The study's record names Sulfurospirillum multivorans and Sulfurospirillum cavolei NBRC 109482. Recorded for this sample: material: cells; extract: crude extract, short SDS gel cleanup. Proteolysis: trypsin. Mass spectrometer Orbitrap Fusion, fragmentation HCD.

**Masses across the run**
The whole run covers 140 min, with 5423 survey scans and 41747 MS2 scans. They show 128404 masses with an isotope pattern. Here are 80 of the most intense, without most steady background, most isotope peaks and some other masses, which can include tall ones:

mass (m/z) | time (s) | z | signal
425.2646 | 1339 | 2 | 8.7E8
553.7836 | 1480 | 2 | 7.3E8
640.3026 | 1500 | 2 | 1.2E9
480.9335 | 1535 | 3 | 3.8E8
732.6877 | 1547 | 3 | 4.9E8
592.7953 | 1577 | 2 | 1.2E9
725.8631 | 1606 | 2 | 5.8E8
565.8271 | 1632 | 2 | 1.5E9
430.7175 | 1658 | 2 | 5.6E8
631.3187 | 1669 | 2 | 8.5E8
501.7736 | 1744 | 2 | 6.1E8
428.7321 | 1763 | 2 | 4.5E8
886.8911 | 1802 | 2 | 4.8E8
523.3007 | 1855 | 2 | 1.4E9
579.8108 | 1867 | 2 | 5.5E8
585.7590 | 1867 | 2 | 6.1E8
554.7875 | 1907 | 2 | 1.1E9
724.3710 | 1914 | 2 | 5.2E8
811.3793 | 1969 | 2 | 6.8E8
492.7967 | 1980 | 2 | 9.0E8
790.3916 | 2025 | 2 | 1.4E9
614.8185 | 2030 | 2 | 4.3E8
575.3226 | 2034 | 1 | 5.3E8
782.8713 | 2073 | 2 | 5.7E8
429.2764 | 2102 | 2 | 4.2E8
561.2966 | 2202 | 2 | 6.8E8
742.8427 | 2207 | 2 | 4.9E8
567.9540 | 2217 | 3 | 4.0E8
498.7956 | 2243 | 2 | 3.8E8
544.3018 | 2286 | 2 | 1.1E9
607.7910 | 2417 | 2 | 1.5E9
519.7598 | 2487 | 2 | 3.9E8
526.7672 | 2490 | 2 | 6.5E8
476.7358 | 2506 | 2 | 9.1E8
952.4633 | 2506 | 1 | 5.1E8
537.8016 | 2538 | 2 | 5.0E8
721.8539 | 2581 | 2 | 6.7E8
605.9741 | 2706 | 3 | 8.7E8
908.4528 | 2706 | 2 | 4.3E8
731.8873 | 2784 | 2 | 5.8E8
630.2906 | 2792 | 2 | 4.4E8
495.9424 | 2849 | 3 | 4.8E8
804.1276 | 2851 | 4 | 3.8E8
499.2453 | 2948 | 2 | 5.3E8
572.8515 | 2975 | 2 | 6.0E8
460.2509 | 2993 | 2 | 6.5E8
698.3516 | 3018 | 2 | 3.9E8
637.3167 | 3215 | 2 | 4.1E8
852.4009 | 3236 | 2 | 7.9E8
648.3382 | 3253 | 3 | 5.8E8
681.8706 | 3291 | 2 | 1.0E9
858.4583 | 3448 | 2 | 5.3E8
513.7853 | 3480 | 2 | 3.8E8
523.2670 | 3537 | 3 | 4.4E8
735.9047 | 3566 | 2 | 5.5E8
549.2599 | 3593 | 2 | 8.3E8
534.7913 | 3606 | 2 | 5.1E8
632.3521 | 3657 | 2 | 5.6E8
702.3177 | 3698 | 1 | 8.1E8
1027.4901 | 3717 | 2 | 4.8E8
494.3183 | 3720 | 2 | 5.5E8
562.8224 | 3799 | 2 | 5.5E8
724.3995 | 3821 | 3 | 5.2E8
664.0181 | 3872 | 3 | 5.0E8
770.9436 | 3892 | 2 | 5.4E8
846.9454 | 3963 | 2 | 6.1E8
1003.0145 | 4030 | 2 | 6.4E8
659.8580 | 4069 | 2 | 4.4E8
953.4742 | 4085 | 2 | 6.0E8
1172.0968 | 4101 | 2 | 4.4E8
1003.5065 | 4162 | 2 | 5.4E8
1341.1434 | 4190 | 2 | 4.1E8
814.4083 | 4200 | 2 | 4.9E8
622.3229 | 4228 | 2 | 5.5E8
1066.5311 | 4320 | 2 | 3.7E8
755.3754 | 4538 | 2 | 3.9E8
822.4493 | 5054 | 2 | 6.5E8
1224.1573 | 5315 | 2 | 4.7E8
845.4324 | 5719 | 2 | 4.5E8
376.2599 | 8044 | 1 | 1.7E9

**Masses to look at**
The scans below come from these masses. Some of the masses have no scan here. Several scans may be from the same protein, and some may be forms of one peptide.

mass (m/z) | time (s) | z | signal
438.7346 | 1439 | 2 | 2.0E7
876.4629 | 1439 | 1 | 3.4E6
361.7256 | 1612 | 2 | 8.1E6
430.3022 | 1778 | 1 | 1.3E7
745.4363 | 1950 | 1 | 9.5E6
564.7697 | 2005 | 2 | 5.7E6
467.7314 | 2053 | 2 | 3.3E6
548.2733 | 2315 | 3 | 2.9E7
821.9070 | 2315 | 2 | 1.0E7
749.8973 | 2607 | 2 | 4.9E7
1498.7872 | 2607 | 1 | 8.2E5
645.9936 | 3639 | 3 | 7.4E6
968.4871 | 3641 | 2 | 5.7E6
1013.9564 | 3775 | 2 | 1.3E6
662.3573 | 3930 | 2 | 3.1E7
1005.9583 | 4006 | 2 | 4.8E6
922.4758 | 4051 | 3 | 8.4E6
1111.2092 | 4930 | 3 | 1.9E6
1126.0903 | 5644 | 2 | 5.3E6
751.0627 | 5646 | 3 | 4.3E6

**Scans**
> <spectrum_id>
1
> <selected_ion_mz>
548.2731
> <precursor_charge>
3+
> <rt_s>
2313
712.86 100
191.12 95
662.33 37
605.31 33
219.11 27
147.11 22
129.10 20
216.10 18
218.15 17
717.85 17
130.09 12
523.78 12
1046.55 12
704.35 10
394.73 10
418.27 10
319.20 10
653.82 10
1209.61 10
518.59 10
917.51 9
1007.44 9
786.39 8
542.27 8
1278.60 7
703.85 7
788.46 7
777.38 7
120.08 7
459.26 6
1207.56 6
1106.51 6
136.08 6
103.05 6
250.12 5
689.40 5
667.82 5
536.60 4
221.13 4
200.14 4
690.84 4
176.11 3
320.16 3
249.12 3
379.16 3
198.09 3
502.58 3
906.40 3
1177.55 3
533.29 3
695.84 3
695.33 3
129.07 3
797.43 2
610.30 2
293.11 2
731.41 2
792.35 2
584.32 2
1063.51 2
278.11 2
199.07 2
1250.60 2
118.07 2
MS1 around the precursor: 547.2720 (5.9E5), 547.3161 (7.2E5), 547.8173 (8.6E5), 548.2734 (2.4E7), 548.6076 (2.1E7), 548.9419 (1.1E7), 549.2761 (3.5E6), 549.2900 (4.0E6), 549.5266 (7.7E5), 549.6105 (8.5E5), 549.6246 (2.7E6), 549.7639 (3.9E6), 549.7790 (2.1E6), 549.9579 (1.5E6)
Best match: AFTNYEEVRDVTAK
ID confidence: very strong, 99%
Interpreted peaks: 120.08 (imm(F)), 129.10 (y1-18), 130.09 (y1-17), 136.08 (imm(Y)), 147.11 (y1), 191.12 (a2), 198.09 (int(TN-18)), 200.14 (y2-18), 216.10 (int(TN)), 218.15 (y2), 219.11 (b2), 221.13 (int(FT-28)), 249.12 (int(FT)), 250.12 (int(NY-28)), 278.11 (int(NY)), 293.11 (int(YE)), 319.20 (y3), 320.16 (b3), 379.16 (int(TNY)), 394.73 (y7^2+), 418.27 (y4), 459.26 (y8^2+), 523.78 (y9^2+), 533.29 (y5), 542.27 (p-18^3+), 605.31 (y10^2+), 662.33 (y11^2+), 689.40 (y6), 703.85 (y12-18^2+), 704.35 (y12-17^2+), 712.86 (y12^2+), 777.38 (y13-18^2+), 786.39 (y13^2+), 788.46 (y7), 917.51 (y8), 1046.55 (y9), 1209.61 (y10)

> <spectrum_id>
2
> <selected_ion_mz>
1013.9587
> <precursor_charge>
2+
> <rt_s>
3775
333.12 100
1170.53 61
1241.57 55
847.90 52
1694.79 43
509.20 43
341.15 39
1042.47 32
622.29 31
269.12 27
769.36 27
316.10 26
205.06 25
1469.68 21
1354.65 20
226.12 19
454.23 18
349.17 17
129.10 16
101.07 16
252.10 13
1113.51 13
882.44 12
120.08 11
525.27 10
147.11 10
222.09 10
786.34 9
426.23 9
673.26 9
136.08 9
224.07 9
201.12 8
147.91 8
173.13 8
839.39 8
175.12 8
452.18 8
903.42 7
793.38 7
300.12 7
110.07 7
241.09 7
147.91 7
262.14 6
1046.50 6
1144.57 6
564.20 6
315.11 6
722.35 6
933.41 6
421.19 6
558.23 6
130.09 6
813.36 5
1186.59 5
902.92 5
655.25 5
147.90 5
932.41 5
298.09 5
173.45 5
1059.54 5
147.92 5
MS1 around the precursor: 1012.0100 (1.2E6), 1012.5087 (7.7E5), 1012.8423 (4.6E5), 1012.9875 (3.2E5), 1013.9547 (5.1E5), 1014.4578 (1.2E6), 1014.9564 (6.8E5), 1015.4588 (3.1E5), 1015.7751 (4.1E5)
Best match: M(+15.99)GQPQDLAGAC(+57.02)LFLC(+57.02)SDK
ID confidence: very strong, 99%
Interpreted peaks: 101.07 (imm(Q)), 120.08 (imm(F)), 129.10 (y1-18), 130.09 (y1-17), 147.11 (y1), 205.06 (b2), 226.12 (int(QP)), 262.14 (y2), 269.12 (b3-64), 315.11 (b3-18), 316.10 (b3-17), 333.12 (b3), 341.15 (int(PQD)), 349.17 (y3), 421.19 (int(C(+57.02)LF)), 454.23 (int(PQDL)), 509.20 (y4), 525.27 (int(PQDLA)), 558.23 (b5), 622.29 (y5), 655.25 (b6-18), 673.26 (b6), 722.35 (b7-64), 769.36 (y6), 786.34 (b7), 793.38 (b8-64), 847.90 (y15^2+), 882.44 (y7), 902.92 (y16-18^2+), 903.42 (y16-18^2+ isotope), 1042.47 (y8), 1113.51 (y9), 1170.53 (y10), 1241.57 (y11), 1354.65 (y12), 1469.68 (y13), 1694.79 (y15)

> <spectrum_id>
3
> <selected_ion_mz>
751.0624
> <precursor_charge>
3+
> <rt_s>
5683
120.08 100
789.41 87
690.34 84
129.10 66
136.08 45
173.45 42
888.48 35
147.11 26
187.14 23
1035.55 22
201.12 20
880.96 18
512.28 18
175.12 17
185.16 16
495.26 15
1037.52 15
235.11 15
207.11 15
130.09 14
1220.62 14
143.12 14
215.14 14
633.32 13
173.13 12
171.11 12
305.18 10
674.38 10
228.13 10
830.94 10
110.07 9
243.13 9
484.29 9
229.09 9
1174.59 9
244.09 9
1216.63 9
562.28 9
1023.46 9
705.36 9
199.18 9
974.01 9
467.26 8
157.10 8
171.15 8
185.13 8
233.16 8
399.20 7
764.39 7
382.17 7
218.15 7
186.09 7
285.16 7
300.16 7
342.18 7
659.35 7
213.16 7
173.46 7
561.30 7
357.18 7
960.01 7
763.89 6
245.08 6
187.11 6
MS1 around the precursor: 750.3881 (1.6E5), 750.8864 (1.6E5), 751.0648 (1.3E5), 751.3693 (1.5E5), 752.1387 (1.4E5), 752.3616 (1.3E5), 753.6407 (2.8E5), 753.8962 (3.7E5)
Best match: GINNIFTATVNAFVVGAQESAK
ID confidence: very strong, 99%
Interpreted peaks: 120.08 (imm(F)), 129.10 (y1-18), 130.09 (y1-17), 143.12 (a2), 147.11 (y1), 157.10 (int(VG)), 171.11 (b2), 186.09 (int(NA)), 201.12 (y2-17), 218.15 (y2), 228.13 (int(IN)), 229.09 (int(NN)), 285.16 (b3), 305.18 (y3), 342.18 (int(INN)), 382.17 (b4-17), 399.20 (b4), 484.29 (a5), 495.26 (b5-17), 512.28 (b5), 562.28 (y5), 633.32 (y6), 659.35 (b6), 690.34 (y7), 789.41 (y8), 888.48 (y9), 1035.55 (y10), 1216.63 (b12), 1220.62 (y12)

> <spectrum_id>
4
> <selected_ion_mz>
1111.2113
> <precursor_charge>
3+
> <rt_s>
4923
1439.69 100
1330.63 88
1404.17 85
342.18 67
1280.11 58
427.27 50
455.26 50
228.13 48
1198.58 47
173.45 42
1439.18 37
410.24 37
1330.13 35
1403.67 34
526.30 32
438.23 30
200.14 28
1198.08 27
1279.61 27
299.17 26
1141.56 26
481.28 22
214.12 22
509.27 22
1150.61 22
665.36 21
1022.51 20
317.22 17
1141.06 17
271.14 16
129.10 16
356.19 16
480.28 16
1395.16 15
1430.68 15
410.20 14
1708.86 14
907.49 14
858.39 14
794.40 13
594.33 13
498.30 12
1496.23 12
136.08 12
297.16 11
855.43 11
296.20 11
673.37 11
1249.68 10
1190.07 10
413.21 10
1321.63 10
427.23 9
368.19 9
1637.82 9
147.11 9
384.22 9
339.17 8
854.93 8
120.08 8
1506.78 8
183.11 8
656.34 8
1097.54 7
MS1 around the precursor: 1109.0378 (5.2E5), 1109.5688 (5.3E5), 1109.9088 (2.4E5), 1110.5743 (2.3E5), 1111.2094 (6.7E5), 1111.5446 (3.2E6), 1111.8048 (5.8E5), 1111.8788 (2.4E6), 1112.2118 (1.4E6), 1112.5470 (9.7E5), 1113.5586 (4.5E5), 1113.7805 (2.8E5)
Best match: AGVNIAFTYNSNEEIAMEQVKDLEANYGIK
ID confidence: very strong, 99%
Interpreted peaks: 120.08 (imm(F)), 129.10 (y1-18), 136.08 (imm(Y)), 147.11 (y1), 200.14 (a3), 214.12 (int(VN)), 228.13 (b3), 271.14 (int(GVN)), 299.17 (int(NIA)), 317.22 (y3), 342.18 (b4), 384.22 (int(GVNI)), 427.27 (a5), 438.23 (b5-17), 455.26 (b5), 480.28 (y4), 498.30 (a6), 509.27 (b6-17), 526.30 (b6), 594.33 (y5), 656.34 (b7-17), 665.36 (y6), 673.37 (b7), 794.40 (y7), 854.93 (y15^2+), 855.43 (y15^2+ isotope), 907.49 (y8), 1022.51 (y9), 1097.54 (y19^2+), 1141.06 (y20^2+), 1141.56 (y20^2+ isotope), 1150.61 (y10), 1198.08 (y21^2+), 1198.58 (y21^2+ isotope), 1249.68 (y11), 1279.61 (y22^2+), 1280.11 (y22^2+ isotope), 1321.63 (y23-17^2+), 1330.13 (y23^2+), 1330.63 (y23^2+ isotope), 1395.16 (y24-17^2+), 1403.67 (y24^2+), 1404.17 (y24^2+ isotope), 1430.68 (y25-17^2+), 1439.18 (y25^2+), 1439.69 (y25^2+ isotope), 1506.78 (y13), 1637.82 (y14), 1708.86 (y15)

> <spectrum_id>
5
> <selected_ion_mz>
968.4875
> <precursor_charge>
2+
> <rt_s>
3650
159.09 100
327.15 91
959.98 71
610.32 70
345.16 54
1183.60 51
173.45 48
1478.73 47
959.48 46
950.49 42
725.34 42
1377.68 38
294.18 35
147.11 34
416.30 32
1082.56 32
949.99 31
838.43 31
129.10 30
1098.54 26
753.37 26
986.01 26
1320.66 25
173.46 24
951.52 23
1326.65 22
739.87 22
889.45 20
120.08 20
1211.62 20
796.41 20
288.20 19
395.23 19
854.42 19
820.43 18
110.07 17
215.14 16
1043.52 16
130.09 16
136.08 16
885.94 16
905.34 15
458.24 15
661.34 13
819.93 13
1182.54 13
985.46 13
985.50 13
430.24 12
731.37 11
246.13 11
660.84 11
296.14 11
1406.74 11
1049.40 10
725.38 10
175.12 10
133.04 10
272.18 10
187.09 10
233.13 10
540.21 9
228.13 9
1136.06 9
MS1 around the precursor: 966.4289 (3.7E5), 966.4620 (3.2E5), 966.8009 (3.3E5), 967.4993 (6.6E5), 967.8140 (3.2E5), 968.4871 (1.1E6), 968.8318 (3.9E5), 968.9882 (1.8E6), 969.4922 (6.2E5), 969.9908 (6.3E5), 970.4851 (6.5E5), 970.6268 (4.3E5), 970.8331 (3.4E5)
Best match: ASWITGHTMLIDGGTTFK
ID confidence: very strong, 99%
Interpreted peaks: 110.07 (imm(H)), 120.08 (imm(F)), 129.10 (y1-18), 130.09 (y1-17), 147.11 (y1), 159.09 (imm(W)), 215.14 (int(IT)), 294.18 (y2), 296.14 (int(TGH)), 327.15 (b3-18), 345.16 (b3), 395.23 (y3), 430.24 (a4), 458.24 (b4), 610.32 (y6), 660.84 (y12^2+), 661.34 (y12^2+ isotope), 725.34 (y7), 725.38 (a7), 739.87 (y14^2+), 753.37 (b7), 796.41 (y15^2+), 838.43 (y8), 854.42 (b8), 889.45 (y16^2+), 951.52 (y9), 959.48 (p-18^2+), 959.98 (p-18^2+ isotope), 985.46 (b9), 1082.56 (y10), 1098.54 (b10), 1183.60 (y11), 1211.62 (b11), 1320.66 (y12), 1326.65 (b12), 1377.68 (y13), 1478.73 (y14)

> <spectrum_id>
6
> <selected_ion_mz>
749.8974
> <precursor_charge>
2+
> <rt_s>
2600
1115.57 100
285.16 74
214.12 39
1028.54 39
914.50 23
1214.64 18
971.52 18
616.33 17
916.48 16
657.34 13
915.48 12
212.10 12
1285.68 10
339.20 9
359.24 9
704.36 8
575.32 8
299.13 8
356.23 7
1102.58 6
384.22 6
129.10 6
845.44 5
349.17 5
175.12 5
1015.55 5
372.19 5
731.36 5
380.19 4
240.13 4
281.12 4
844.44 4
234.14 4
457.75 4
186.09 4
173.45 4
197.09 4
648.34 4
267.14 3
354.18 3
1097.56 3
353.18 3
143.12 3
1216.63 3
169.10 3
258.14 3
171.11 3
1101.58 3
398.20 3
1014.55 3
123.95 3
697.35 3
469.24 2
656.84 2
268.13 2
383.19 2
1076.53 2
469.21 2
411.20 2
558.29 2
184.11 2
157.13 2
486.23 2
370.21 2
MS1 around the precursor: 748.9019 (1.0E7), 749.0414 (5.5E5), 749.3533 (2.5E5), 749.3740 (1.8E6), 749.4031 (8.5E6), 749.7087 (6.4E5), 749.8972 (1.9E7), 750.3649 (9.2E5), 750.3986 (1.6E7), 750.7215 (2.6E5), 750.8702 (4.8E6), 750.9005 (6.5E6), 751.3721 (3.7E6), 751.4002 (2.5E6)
Best match: VNAVSGGPIETDALR
ID confidence: very strong, 99%
Interpreted peaks: 143.12 (int(AV-28)), 171.11 (int(AV)), 175.12 (y1), 186.09 (int(NA)), 197.09 (b2-17), 212.10 (int(GGP)), 214.12 (b2), 240.13 (int(AVS-18)), 258.14 (int(AVS)), 267.14 (b3-18), 268.13 (b3-17), 285.16 (b3), 299.13 (int(SGGP)), 356.23 (a4), 359.24 (y3), 372.19 (int(NAVS)), 384.22 (b4), 457.75 (y8^2+), 558.29 (y11^2+), 575.32 (y5), 704.36 (y6), 914.50 (y8), 971.52 (y9), 1028.54 (y10), 1097.56 (y11-18), 1115.57 (y11), 1214.64 (y12), 1285.68 (y13)

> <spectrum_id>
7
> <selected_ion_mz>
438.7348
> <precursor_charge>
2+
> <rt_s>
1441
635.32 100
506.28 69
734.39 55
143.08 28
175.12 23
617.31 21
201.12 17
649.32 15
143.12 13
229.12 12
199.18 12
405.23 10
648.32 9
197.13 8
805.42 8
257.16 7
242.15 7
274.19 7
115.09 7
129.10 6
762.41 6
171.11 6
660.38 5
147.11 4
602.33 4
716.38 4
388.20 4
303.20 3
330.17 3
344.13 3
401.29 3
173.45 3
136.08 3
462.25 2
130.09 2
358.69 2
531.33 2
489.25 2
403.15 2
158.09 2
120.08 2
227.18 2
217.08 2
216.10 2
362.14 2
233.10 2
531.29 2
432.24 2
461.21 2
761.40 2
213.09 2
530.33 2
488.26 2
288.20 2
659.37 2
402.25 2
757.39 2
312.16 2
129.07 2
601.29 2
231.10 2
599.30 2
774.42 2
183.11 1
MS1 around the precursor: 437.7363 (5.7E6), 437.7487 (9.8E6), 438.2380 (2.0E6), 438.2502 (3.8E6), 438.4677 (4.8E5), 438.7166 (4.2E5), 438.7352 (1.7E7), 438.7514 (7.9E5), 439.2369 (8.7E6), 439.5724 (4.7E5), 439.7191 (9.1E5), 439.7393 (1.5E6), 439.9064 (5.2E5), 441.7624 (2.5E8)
Best match: AAVETMVR
ID confidence: very strong, 99%
Interpreted peaks: 115.09 (a2), 143.08 (b2), 143.12 (int(AV-28)), 158.09 (y1-17), 171.11 (int(AV)), 175.12 (y1), 201.12 (int(VE-28)), 213.09 (int(ET-18)), 229.12 (int(VE)), 231.10 (int(ET)), 233.10 (int(TM)), 242.15 (b3), 257.16 (y2-17), 274.19 (y2), 312.16 (int(VET-18)), 330.17 (int(VET)), 344.13 (int(ETM-18)), 358.69 (y6-18^2+), 362.14 (int(ETM)), 388.20 (y3-17), 405.23 (y3), 461.21 (int(VETM)), 488.26 (y4-18), 489.25 (y4-17), 506.28 (y4), 617.31 (y5-18), 635.32 (y5), 716.38 (y6-18), 734.39 (y6), 805.42 (y7)
Apparently also in the isolation window: LLSEEGVK (2+, m/z 437.75): 147.11 (y1), 227.18 (b2), 303.20 (y3), 432.24 (y4), 648.32 (y6), 761.40 (y7)

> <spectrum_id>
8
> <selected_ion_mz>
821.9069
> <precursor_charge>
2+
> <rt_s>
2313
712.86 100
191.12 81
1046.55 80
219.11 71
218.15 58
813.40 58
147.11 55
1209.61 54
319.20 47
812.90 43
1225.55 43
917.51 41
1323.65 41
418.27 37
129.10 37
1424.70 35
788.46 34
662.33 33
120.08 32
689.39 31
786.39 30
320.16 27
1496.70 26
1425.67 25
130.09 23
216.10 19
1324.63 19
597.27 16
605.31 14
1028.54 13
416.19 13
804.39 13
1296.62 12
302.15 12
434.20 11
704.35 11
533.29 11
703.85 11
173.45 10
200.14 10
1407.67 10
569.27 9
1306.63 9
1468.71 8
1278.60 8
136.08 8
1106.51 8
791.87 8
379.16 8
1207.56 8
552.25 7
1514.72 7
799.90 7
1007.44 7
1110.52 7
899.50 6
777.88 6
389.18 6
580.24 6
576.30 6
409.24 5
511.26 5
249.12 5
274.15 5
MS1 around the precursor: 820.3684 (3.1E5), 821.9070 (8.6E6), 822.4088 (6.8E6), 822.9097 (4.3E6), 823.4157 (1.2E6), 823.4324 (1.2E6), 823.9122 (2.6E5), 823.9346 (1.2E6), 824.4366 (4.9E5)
The same neutral mass as scan 1, at another charge and at about the same time. The peaks in common include scan 1's y7, y8, y9, y10, y10^2+, y11^2+, y12^2+ and y13^2+.
Best match: AFTNYEEVRDVTAK
ID confidence: very strong, 99%
Interpreted peaks: 120.08 (imm(F)), 129.10 (y1-18), 130.09 (y1-17), 136.08 (imm(Y)), 147.11 (y1), 191.12 (a2), 200.14 (y2-18), 216.10 (int(TN)), 218.15 (y2), 219.11 (b2), 249.12 (int(FT)), 302.15 (b3-18), 319.20 (y3), 320.16 (b3), 379.16 (int(TNY)), 416.19 (b4-18), 418.27 (y4), 434.20 (b4), 533.29 (y5), 569.27 (a5), 580.24 (b5-17), 597.27 (b5), 605.31 (y10^2+), 662.33 (y11^2+), 689.39 (y6), 703.85 (y12-18^2+), 704.35 (y12-17^2+), 712.86 (y12^2+), 777.88 (y13-17^2+), 786.39 (y13^2+), 788.46 (y7), 812.90 (p-18^2+), 813.40 (p-17^2+), 899.50 (y8-18), 917.51 (y8), 1028.54 (y9-18), 1046.55 (y9), 1110.52 (b9), 1209.61 (y10), 1225.55 (b10), 1296.62 (a11), 1323.65 (y11), 1324.63 (b11), 1424.70 (y12), 1425.67 (b12), 1468.71 (a13), 1496.70 (b13)

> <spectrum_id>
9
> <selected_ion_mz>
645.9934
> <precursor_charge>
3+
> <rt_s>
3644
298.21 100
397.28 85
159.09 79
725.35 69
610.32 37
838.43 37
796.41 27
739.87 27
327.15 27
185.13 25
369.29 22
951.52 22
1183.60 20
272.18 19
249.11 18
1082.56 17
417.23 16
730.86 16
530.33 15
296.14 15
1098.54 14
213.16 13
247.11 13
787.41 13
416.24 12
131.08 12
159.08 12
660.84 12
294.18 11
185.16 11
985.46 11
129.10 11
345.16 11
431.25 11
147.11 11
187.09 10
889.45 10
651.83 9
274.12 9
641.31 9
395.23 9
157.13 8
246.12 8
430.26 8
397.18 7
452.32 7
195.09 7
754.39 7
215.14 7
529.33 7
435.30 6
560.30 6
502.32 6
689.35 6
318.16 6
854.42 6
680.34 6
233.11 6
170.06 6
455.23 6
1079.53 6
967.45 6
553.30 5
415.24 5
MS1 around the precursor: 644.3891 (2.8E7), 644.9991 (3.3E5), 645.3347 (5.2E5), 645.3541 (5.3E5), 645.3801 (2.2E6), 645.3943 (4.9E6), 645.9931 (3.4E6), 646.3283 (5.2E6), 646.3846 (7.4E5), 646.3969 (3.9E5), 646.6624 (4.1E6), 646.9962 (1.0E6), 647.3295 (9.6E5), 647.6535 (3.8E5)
Same neutral mass as scan 5, in a different charge state and at about the same time. Recurring here: scan 5's y8, y9, y10, y11, y12^2+, y14^2+, y15^2+ and y16^2+.
Best match: ASWITGHTMLIDGGTTFK
ID confidence: very strong, 99%
Interpreted peaks: 129.10 (y1-18), 131.08 (a2), 147.11 (y1), 159.08 (b2), 159.09 (imm(W)), 195.09 (int(GH)), 215.14 (int(IT)), 246.12 (int(SW-28)), 274.12 (int(SW)), 294.18 (y2), 296.14 (int(TGH)), 327.15 (b3-18), 345.16 (b3), 395.23 (y3), 397.18 (int(TGHT)), 553.30 (y5), 610.32 (y6), 651.83 (y12-18^2+), 660.84 (y12^2+), 680.34 (y13-18^2+), 689.35 (y13^2+), 725.35 (y7), 730.86 (y14-18^2+), 739.87 (y14^2+), 787.41 (y15-18^2+), 796.41 (y15^2+), 838.43 (y8), 854.42 (b8), 889.45 (y16^2+), 951.52 (y9), 967.45 (b9-18), 985.46 (b9), 1082.56 (y10), 1098.54 (b10), 1183.60 (y11)

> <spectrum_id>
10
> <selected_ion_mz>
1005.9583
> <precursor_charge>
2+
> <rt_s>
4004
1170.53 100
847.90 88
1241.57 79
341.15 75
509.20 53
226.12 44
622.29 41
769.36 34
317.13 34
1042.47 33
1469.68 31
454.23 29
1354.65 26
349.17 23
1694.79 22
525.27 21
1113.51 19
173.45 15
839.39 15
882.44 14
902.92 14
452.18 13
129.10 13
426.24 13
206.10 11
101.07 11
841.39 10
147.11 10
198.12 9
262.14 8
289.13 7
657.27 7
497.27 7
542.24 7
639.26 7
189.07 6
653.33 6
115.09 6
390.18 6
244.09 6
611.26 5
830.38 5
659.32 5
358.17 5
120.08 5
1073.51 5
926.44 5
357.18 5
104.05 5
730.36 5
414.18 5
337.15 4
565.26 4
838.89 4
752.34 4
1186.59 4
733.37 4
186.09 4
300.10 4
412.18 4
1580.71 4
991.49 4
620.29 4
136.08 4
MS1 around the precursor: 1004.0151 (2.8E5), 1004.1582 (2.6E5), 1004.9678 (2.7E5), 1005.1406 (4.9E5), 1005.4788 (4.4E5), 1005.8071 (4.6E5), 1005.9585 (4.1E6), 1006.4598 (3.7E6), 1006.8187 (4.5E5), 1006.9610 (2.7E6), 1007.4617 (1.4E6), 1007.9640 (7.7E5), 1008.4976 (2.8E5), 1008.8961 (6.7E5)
Compared with scan 2, this peptide measures about 16.00 Da lighter. Recurring here: scan 2's y8, y9, y10, y11, y12, y13, y15 and y15^2+. Moved by the same mass: that scan's b2 to 189.07, b3 to 317.13, b5 to 542.24, b6 to 657.27.
Best match: MGQPQDLAGAC(+57.02)LFLC(+57.02)SDK
ID confidence: very strong, 99%
Interpreted peaks: 101.07 (imm(Q)), 104.05 (imm(M)), 120.08 (imm(F)), 129.10 (y1-18), 147.11 (y1), 186.09 (int(GQ)), 189.07 (b2), 198.12 (int(QP-28)), 226.12 (int(QP)), 244.09 (int(QD)), 262.14 (y2), 289.13 (a3), 300.10 (b3-17), 317.13 (b3), 341.15 (int(PQD)), 349.17 (y3), 357.18 (int(QDL)), 414.18 (b4), 454.23 (int(PQDL)), 509.20 (y4), 525.27 (int(PQDLA)), 542.24 (b5), 622.29 (y5), 639.26 (b6-18), 657.27 (b6), 752.34 (b7-18), 769.36 (y6), 838.89 (y15-18^2+), 839.39 (y15-17^2+), 841.39 (b8), 847.90 (y15^2+), 882.44 (y7), 902.92 (y16-18^2+), 1042.47 (y8), 1113.51 (y9), 1170.53 (y10), 1241.57 (y11), 1354.65 (y12), 1469.68 (y13), 1580.71 (y14-17), 1694.79 (y15)

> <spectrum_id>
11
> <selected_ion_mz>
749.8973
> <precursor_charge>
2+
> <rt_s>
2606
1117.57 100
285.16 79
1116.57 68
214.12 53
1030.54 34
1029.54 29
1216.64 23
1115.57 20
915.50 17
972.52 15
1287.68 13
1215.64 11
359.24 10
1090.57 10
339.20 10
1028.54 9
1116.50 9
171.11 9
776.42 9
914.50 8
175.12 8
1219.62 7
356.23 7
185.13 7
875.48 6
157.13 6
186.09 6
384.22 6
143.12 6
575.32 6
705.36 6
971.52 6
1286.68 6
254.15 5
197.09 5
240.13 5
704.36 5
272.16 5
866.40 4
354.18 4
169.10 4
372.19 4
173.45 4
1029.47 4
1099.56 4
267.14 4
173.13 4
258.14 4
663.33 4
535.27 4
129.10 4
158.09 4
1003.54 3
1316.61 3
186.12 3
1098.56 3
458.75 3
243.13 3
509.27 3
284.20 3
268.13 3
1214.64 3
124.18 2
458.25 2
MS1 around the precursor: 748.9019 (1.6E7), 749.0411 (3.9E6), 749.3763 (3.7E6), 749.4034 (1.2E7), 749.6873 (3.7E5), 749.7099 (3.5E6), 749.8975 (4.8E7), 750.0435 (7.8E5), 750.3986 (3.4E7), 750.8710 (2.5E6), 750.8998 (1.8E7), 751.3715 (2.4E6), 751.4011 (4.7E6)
The same precursor as scan 6 and at about the same time. Shared peaks include that scan's y3, y5, y6, y8, y9, y10, y11 and y12.
Best match: VNAVSGGPIETDALR
ID confidence: very strong, 99%
Interpreted peaks: 158.09 (y1-17), 175.12 (y1), 186.12 (a2), 197.09 (b2-17), 214.12 (b2), 240.13 (int(AVS-18)), 258.14 (int(AVS)), 267.14 (b3-18), 268.13 (b3-17), 285.16 (b3), 356.23 (a4), 359.24 (y3), 372.19 (int(NAVS)), 384.22 (b4), 575.32 (y5), 704.36 (y6), 914.50 (y8), 971.52 (y9), 1028.54 (y10), 1115.57 (y11), 1214.64 (y12)
Apparently also in the isolation window: IASLSYNNEFNTK (2+, m/z 750.87): 185.13 (b2), 272.16 (b3), 509.27 (y4), 866.40 (y7), 1029.47 (y8), 1116.50 (y9), 1316.61 (y11)

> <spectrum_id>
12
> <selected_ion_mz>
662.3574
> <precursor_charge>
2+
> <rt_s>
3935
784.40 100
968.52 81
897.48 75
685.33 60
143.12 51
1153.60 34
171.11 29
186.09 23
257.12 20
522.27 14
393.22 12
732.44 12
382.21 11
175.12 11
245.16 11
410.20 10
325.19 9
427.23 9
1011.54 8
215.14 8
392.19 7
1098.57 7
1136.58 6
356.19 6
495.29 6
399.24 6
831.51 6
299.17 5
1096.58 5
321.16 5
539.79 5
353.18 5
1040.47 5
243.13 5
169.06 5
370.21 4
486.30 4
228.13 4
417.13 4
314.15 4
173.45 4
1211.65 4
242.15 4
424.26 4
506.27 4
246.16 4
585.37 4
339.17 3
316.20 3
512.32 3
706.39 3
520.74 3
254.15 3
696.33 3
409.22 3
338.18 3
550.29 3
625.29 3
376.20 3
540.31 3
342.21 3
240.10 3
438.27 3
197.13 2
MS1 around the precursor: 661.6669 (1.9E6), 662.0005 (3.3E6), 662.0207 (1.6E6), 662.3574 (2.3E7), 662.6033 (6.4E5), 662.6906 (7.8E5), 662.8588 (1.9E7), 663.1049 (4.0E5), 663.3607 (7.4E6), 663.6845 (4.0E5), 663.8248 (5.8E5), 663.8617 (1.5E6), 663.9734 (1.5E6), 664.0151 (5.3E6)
Best match: GIGQAIVYEFAR
ID confidence: very strong, 99%
Interpreted peaks: 143.12 (a2), 171.11 (b2), 175.12 (y1), 186.09 (int(GQ)), 228.13 (b3), 246.16 (y2), 257.12 (int(GQA)), 299.17 (int(IGQ)), 338.18 (b4-18), 339.17 (b4-17), 356.19 (b4), 370.21 (int(IGQA)), 376.20 (y3-17), 393.22 (y3), 399.24 (a5), 409.22 (b5-18), 410.20 (b5-17), 427.23 (b5), 512.32 (a6), 522.27 (y4), 539.79 (y9-18^2+), 540.31 (b6), 685.33 (y5), 784.40 (y6), 897.48 (y7), 968.52 (y8), 1096.58 (y9), 1136.58 (y10-17), 1153.60 (y10)

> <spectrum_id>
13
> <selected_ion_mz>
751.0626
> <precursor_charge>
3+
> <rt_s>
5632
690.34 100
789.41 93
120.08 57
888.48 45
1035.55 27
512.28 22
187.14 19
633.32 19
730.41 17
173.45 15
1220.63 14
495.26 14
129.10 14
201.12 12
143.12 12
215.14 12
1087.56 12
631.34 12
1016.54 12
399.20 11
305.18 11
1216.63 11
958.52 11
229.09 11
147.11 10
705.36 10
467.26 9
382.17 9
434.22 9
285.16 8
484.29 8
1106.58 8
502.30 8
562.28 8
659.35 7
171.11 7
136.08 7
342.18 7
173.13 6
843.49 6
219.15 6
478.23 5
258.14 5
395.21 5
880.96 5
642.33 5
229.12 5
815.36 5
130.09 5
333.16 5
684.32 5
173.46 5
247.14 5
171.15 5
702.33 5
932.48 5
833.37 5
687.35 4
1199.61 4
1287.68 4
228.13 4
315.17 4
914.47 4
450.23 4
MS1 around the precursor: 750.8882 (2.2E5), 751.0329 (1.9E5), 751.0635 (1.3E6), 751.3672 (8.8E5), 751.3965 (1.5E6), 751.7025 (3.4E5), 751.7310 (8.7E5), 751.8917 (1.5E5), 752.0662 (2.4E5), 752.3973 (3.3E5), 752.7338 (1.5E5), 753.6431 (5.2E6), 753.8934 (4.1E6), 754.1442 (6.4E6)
Same precursor as scan 3. The peaks in common include that scan's y3, y5, y6, y7, y8, y9, y10 and y12.
Best match: GINNIFTATVNAFVVGAQESAK
ID confidence: very strong, 99%
Interpreted peaks: 120.08 (imm(F)), 129.10 (y1-18), 130.09 (y1-17), 143.12 (a2), 147.11 (y1), 171.11 (b2), 201.12 (y2-17), 219.15 (int(FV-28)), 228.13 (int(IN)), 229.09 (int(NN)), 247.14 (int(FV)), 285.16 (b3), 305.18 (y3), 315.17 (int(TVN)), 333.16 (int(NAF)), 342.18 (int(INN)), 382.17 (b4-17), 395.21 (y8^2+), 399.20 (b4), 434.22 (y4), 484.29 (a5), 495.26 (b5-17), 512.28 (b5), 562.28 (y5), 633.32 (y6), 642.33 (b6-17), 659.35 (b6), 690.34 (y7), 789.41 (y8), 888.48 (y9), 914.47 (b9-18), 932.48 (b9), 1035.55 (y10), 1106.58 (y11), 1199.61 (b12-17), 1216.63 (b12), 1220.63 (y12)
Apparently also in the isolation window: TLEADATMMSIEDIVENIQK (3+, m/z 751.03): 215.14 (b2), 502.30 (y4), 631.34 (y5), 702.33 (b7), 730.41 (y6), 833.37 (b8), 843.49 (y7), 958.52 (y8), 1087.56 (y9), 1287.68 (y11)

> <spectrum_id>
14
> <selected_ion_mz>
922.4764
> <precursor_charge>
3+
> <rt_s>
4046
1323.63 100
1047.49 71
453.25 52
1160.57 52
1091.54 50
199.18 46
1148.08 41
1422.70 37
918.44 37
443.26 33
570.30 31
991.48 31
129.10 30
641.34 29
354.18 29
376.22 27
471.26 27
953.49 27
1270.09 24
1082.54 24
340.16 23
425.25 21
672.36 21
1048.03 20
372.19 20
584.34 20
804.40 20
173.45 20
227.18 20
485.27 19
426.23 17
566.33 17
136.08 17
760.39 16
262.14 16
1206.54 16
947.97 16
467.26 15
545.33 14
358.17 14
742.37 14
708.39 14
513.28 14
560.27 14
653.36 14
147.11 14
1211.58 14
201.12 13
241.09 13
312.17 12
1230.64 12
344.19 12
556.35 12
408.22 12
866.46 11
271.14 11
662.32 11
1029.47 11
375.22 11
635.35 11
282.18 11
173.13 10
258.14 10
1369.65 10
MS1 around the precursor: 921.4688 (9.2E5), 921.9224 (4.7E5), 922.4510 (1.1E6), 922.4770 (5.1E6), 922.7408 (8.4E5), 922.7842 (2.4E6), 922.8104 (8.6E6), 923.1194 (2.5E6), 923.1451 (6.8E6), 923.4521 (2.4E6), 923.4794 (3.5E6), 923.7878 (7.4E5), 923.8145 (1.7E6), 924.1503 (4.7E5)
Best match: VGGGSIISLSSTGNLVYIENYAGHGTAK
ID confidence: very strong, 99%
Interpreted peaks: 129.10 (a2), 136.08 (imm(Y)), 147.11 (y1), 199.18 (int(II-28)), 201.12 (y2-17), 227.18 (int(II)), 258.14 (int(GSI)), 271.14 (b4), 312.17 (y7-18^2+), 340.16 (b5-18), 358.17 (b5), 376.22 (y4), 443.26 (a6), 453.25 (b6-18), 471.26 (b6), 513.28 (y5), 556.35 (a7), 566.33 (b7-18), 570.30 (y6), 584.34 (b7), 641.34 (y7), 653.36 (b8-18), 662.32 (y12^2+), 804.40 (y8), 918.44 (y9), 947.97 (y18^2+), 991.48 (y19^2+), 1029.47 (y10-18), 1047.49 (y10), 1048.03 (y20^2+), 1082.54 (y21-18^2+), 1091.54 (y21^2+), 1148.08 (y22^2+), 1160.57 (y11), 1230.64 (b14), 1323.63 (y12), 1422.70 (y13)

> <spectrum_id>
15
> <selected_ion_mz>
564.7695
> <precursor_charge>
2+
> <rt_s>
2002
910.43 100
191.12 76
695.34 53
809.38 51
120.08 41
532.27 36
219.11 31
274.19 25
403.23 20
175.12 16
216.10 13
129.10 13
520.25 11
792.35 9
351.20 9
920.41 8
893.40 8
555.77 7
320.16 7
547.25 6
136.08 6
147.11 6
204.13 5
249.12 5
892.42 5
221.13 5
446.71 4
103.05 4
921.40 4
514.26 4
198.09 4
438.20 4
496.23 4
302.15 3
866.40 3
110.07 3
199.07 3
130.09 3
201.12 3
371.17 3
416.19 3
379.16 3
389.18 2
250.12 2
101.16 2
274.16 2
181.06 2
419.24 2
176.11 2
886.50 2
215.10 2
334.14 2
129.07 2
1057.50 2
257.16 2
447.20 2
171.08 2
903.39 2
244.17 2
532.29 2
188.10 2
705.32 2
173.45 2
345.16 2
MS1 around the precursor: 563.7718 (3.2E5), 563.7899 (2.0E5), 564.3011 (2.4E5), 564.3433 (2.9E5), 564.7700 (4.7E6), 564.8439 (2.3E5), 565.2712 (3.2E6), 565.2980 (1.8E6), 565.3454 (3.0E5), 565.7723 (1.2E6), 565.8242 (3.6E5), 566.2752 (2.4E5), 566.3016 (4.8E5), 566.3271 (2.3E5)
Relative to scan 1, this peptide measures about 514.27 Da lighter. Shared peaks include scan 1's b2 and b3. Moved by the same mass: scan 1's y6 to 175.12 (y1 here), y7 to 274.19 (y2 here), y8 to 403.23 (y3 here), y9 to 532.27 (y4 here), y10 to 695.34 (y5 here).
Best match: AFTNYEEVR
ID confidence: very strong, 99%
Interpreted peaks: 120.08 (imm(F)), 136.08 (imm(Y)), 175.12 (y1), 188.10 (int(TN-28)), 191.12 (a2), 198.09 (int(TN-18)), 216.10 (int(TN)), 219.11 (b2), 221.13 (int(FT-28)), 249.12 (int(FT)), 257.16 (y2-17), 274.19 (y2), 302.15 (b3-18), 320.16 (b3), 379.16 (int(TNY)), 403.23 (y3), 416.19 (b4-18), 446.71 (y7-18^2+), 447.20 (y7-17^2+), 514.26 (y4-18), 520.25 (y8-18^2+), 532.27 (y4), 555.77 (p-18^2+), 695.34 (y5), 792.35 (y6-17), 809.38 (y6), 892.42 (y7-18), 893.40 (y7-17), 910.43 (y7), 1057.50 (y8)

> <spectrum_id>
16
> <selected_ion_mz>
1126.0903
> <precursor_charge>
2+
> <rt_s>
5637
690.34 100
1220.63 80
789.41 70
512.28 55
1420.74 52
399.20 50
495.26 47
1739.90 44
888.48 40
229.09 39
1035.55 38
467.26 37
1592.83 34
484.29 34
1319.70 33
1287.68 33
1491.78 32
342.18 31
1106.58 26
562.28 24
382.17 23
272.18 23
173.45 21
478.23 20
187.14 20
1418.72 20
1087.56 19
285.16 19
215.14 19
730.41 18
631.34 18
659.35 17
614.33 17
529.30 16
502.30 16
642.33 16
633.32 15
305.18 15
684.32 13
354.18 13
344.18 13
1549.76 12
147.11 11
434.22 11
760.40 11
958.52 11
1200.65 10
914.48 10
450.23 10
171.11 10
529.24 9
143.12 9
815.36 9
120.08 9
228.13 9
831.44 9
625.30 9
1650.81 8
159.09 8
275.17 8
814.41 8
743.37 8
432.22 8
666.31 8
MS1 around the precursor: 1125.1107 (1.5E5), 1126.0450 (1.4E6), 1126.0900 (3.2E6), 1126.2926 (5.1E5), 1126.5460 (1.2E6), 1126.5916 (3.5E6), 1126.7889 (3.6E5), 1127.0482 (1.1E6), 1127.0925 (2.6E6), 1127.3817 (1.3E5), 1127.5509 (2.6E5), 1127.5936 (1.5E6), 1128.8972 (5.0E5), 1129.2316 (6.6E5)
The same neutral mass as scan 13, at another charge and at about the same time. Recurring here: that scan's y5, y6, y7, y8, y9, y10, y11 and y12.
Best match: GINNIFTATVNAFVVGAQESAK
ID confidence: very strong, 99%
Interpreted peaks: 120.08 (imm(F)), 143.12 (a2), 147.11 (y1), 171.11 (b2), 228.13 (int(IN)), 229.09 (int(NN)), 285.16 (b3), 305.18 (y3), 342.18 (int(INN)), 382.17 (b4-17), 399.20 (b4), 432.22 (int(VNAF)), 434.22 (y4), 484.29 (a5), 495.26 (b5-17), 512.28 (b5), 562.28 (y5), 633.32 (y6), 642.33 (b6-17), 659.35 (b6), 690.34 (y7), 743.37 (b7-17), 760.40 (b7), 789.41 (y8), 814.41 (b8-17), 831.44 (b8), 888.48 (y9), 914.48 (b9-18), 1035.55 (y10), 1106.58 (y11), 1220.63 (y12), 1319.70 (y13), 1420.74 (y14), 1491.78 (y15), 1592.83 (y16), 1739.90 (y17)

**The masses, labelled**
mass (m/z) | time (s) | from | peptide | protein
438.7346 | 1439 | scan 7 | AAVETMVR | Enoyl-[acyl-carrier-protein] reductase [NADPH] (A0AA86ALM1)
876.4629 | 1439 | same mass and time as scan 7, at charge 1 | AAVETMVR | Enoyl-[acyl-carrier-protein] reductase [NADPH] (A0AA86ALM1)
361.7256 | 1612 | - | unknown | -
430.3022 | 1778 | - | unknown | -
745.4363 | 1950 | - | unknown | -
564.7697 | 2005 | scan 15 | AFTNYEEVR | Enoyl-[acyl-carrier-protein] reductase [NADPH] (A0AA86ALM1)
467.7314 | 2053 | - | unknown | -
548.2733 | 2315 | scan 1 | AFTNYEEVRDVTAK | Enoyl-[acyl-carrier-protein] reductase [NADPH] (A0AA86ALM1)
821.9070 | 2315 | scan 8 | AFTNYEEVRDVTAK | Enoyl-[acyl-carrier-protein] reductase [NADPH] (A0AA86ALM1)
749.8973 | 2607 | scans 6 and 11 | VNAVSGGPIETDALR | Enoyl-[acyl-carrier-protein] reductase [NADPH] (A0AA86ALM1)
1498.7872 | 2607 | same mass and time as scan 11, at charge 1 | VNAVSGGPIETDALR | Enoyl-[acyl-carrier-protein] reductase [NADPH] (A0AA86ALM1)
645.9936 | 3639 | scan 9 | ASWITGHTMLIDGGTTFK | Enoyl-[acyl-carrier-protein] reductase [NADPH] (A0AA86ALM1)
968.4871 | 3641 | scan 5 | ASWITGHTMLIDGGTTFK | Enoyl-[acyl-carrier-protein] reductase [NADPH] (A0AA86ALM1)
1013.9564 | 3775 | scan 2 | M(+15.99)GQPQDLAGAC(+57.02)LFLC(+57.02)SDK | Enoyl-[acyl-carrier-protein] reductase [NADPH] (A0AA86ALM1)
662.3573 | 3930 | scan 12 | GIGQAIVYEFAR | Enoyl-[acyl-carrier-protein] reductase [NADPH] (A0AA86ALM1)
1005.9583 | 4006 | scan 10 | MGQPQDLAGAC(+57.02)LFLC(+57.02)SDK | Enoyl-[acyl-carrier-protein] reductase [NADPH] (A0AA86ALM1)
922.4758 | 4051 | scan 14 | VGGGSIISLSSTGNLVYIENYAGHGTAK | Enoyl-[acyl-carrier-protein] reductase [NADPH] (A0AA86ALM1)
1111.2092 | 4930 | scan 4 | AGVNIAFTYNSNEEIAMEQVKDLEANYGIK | Enoyl-[acyl-carrier-protein] reductase [NADPH] (A0AA86ALM1)
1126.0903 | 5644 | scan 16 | GINNIFTATVNAFVVGAQESAK | Enoyl-[acyl-carrier-protein] reductase [NADPH] (A0AA86ALM1)
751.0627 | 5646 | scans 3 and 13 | GINNIFTATVNAFVVGAQESAK | Enoyl-[acyl-carrier-protein] reductase [NADPH] (A0AA86ALM1)

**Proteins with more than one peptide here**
- Scans 1, 2, 3, 4, 5, 6, 7, 8, 9, 10, 11, 12, 13, 14, 15 and 16: 10 peptides of Enoyl-[acyl-carrier-protein] reductase [NADPH] (SMUL_1469, A0AA86ALM1). These scans cover residues 14-55, 111-132, 137-172, 185-213 and 220-255 of its 255 residues.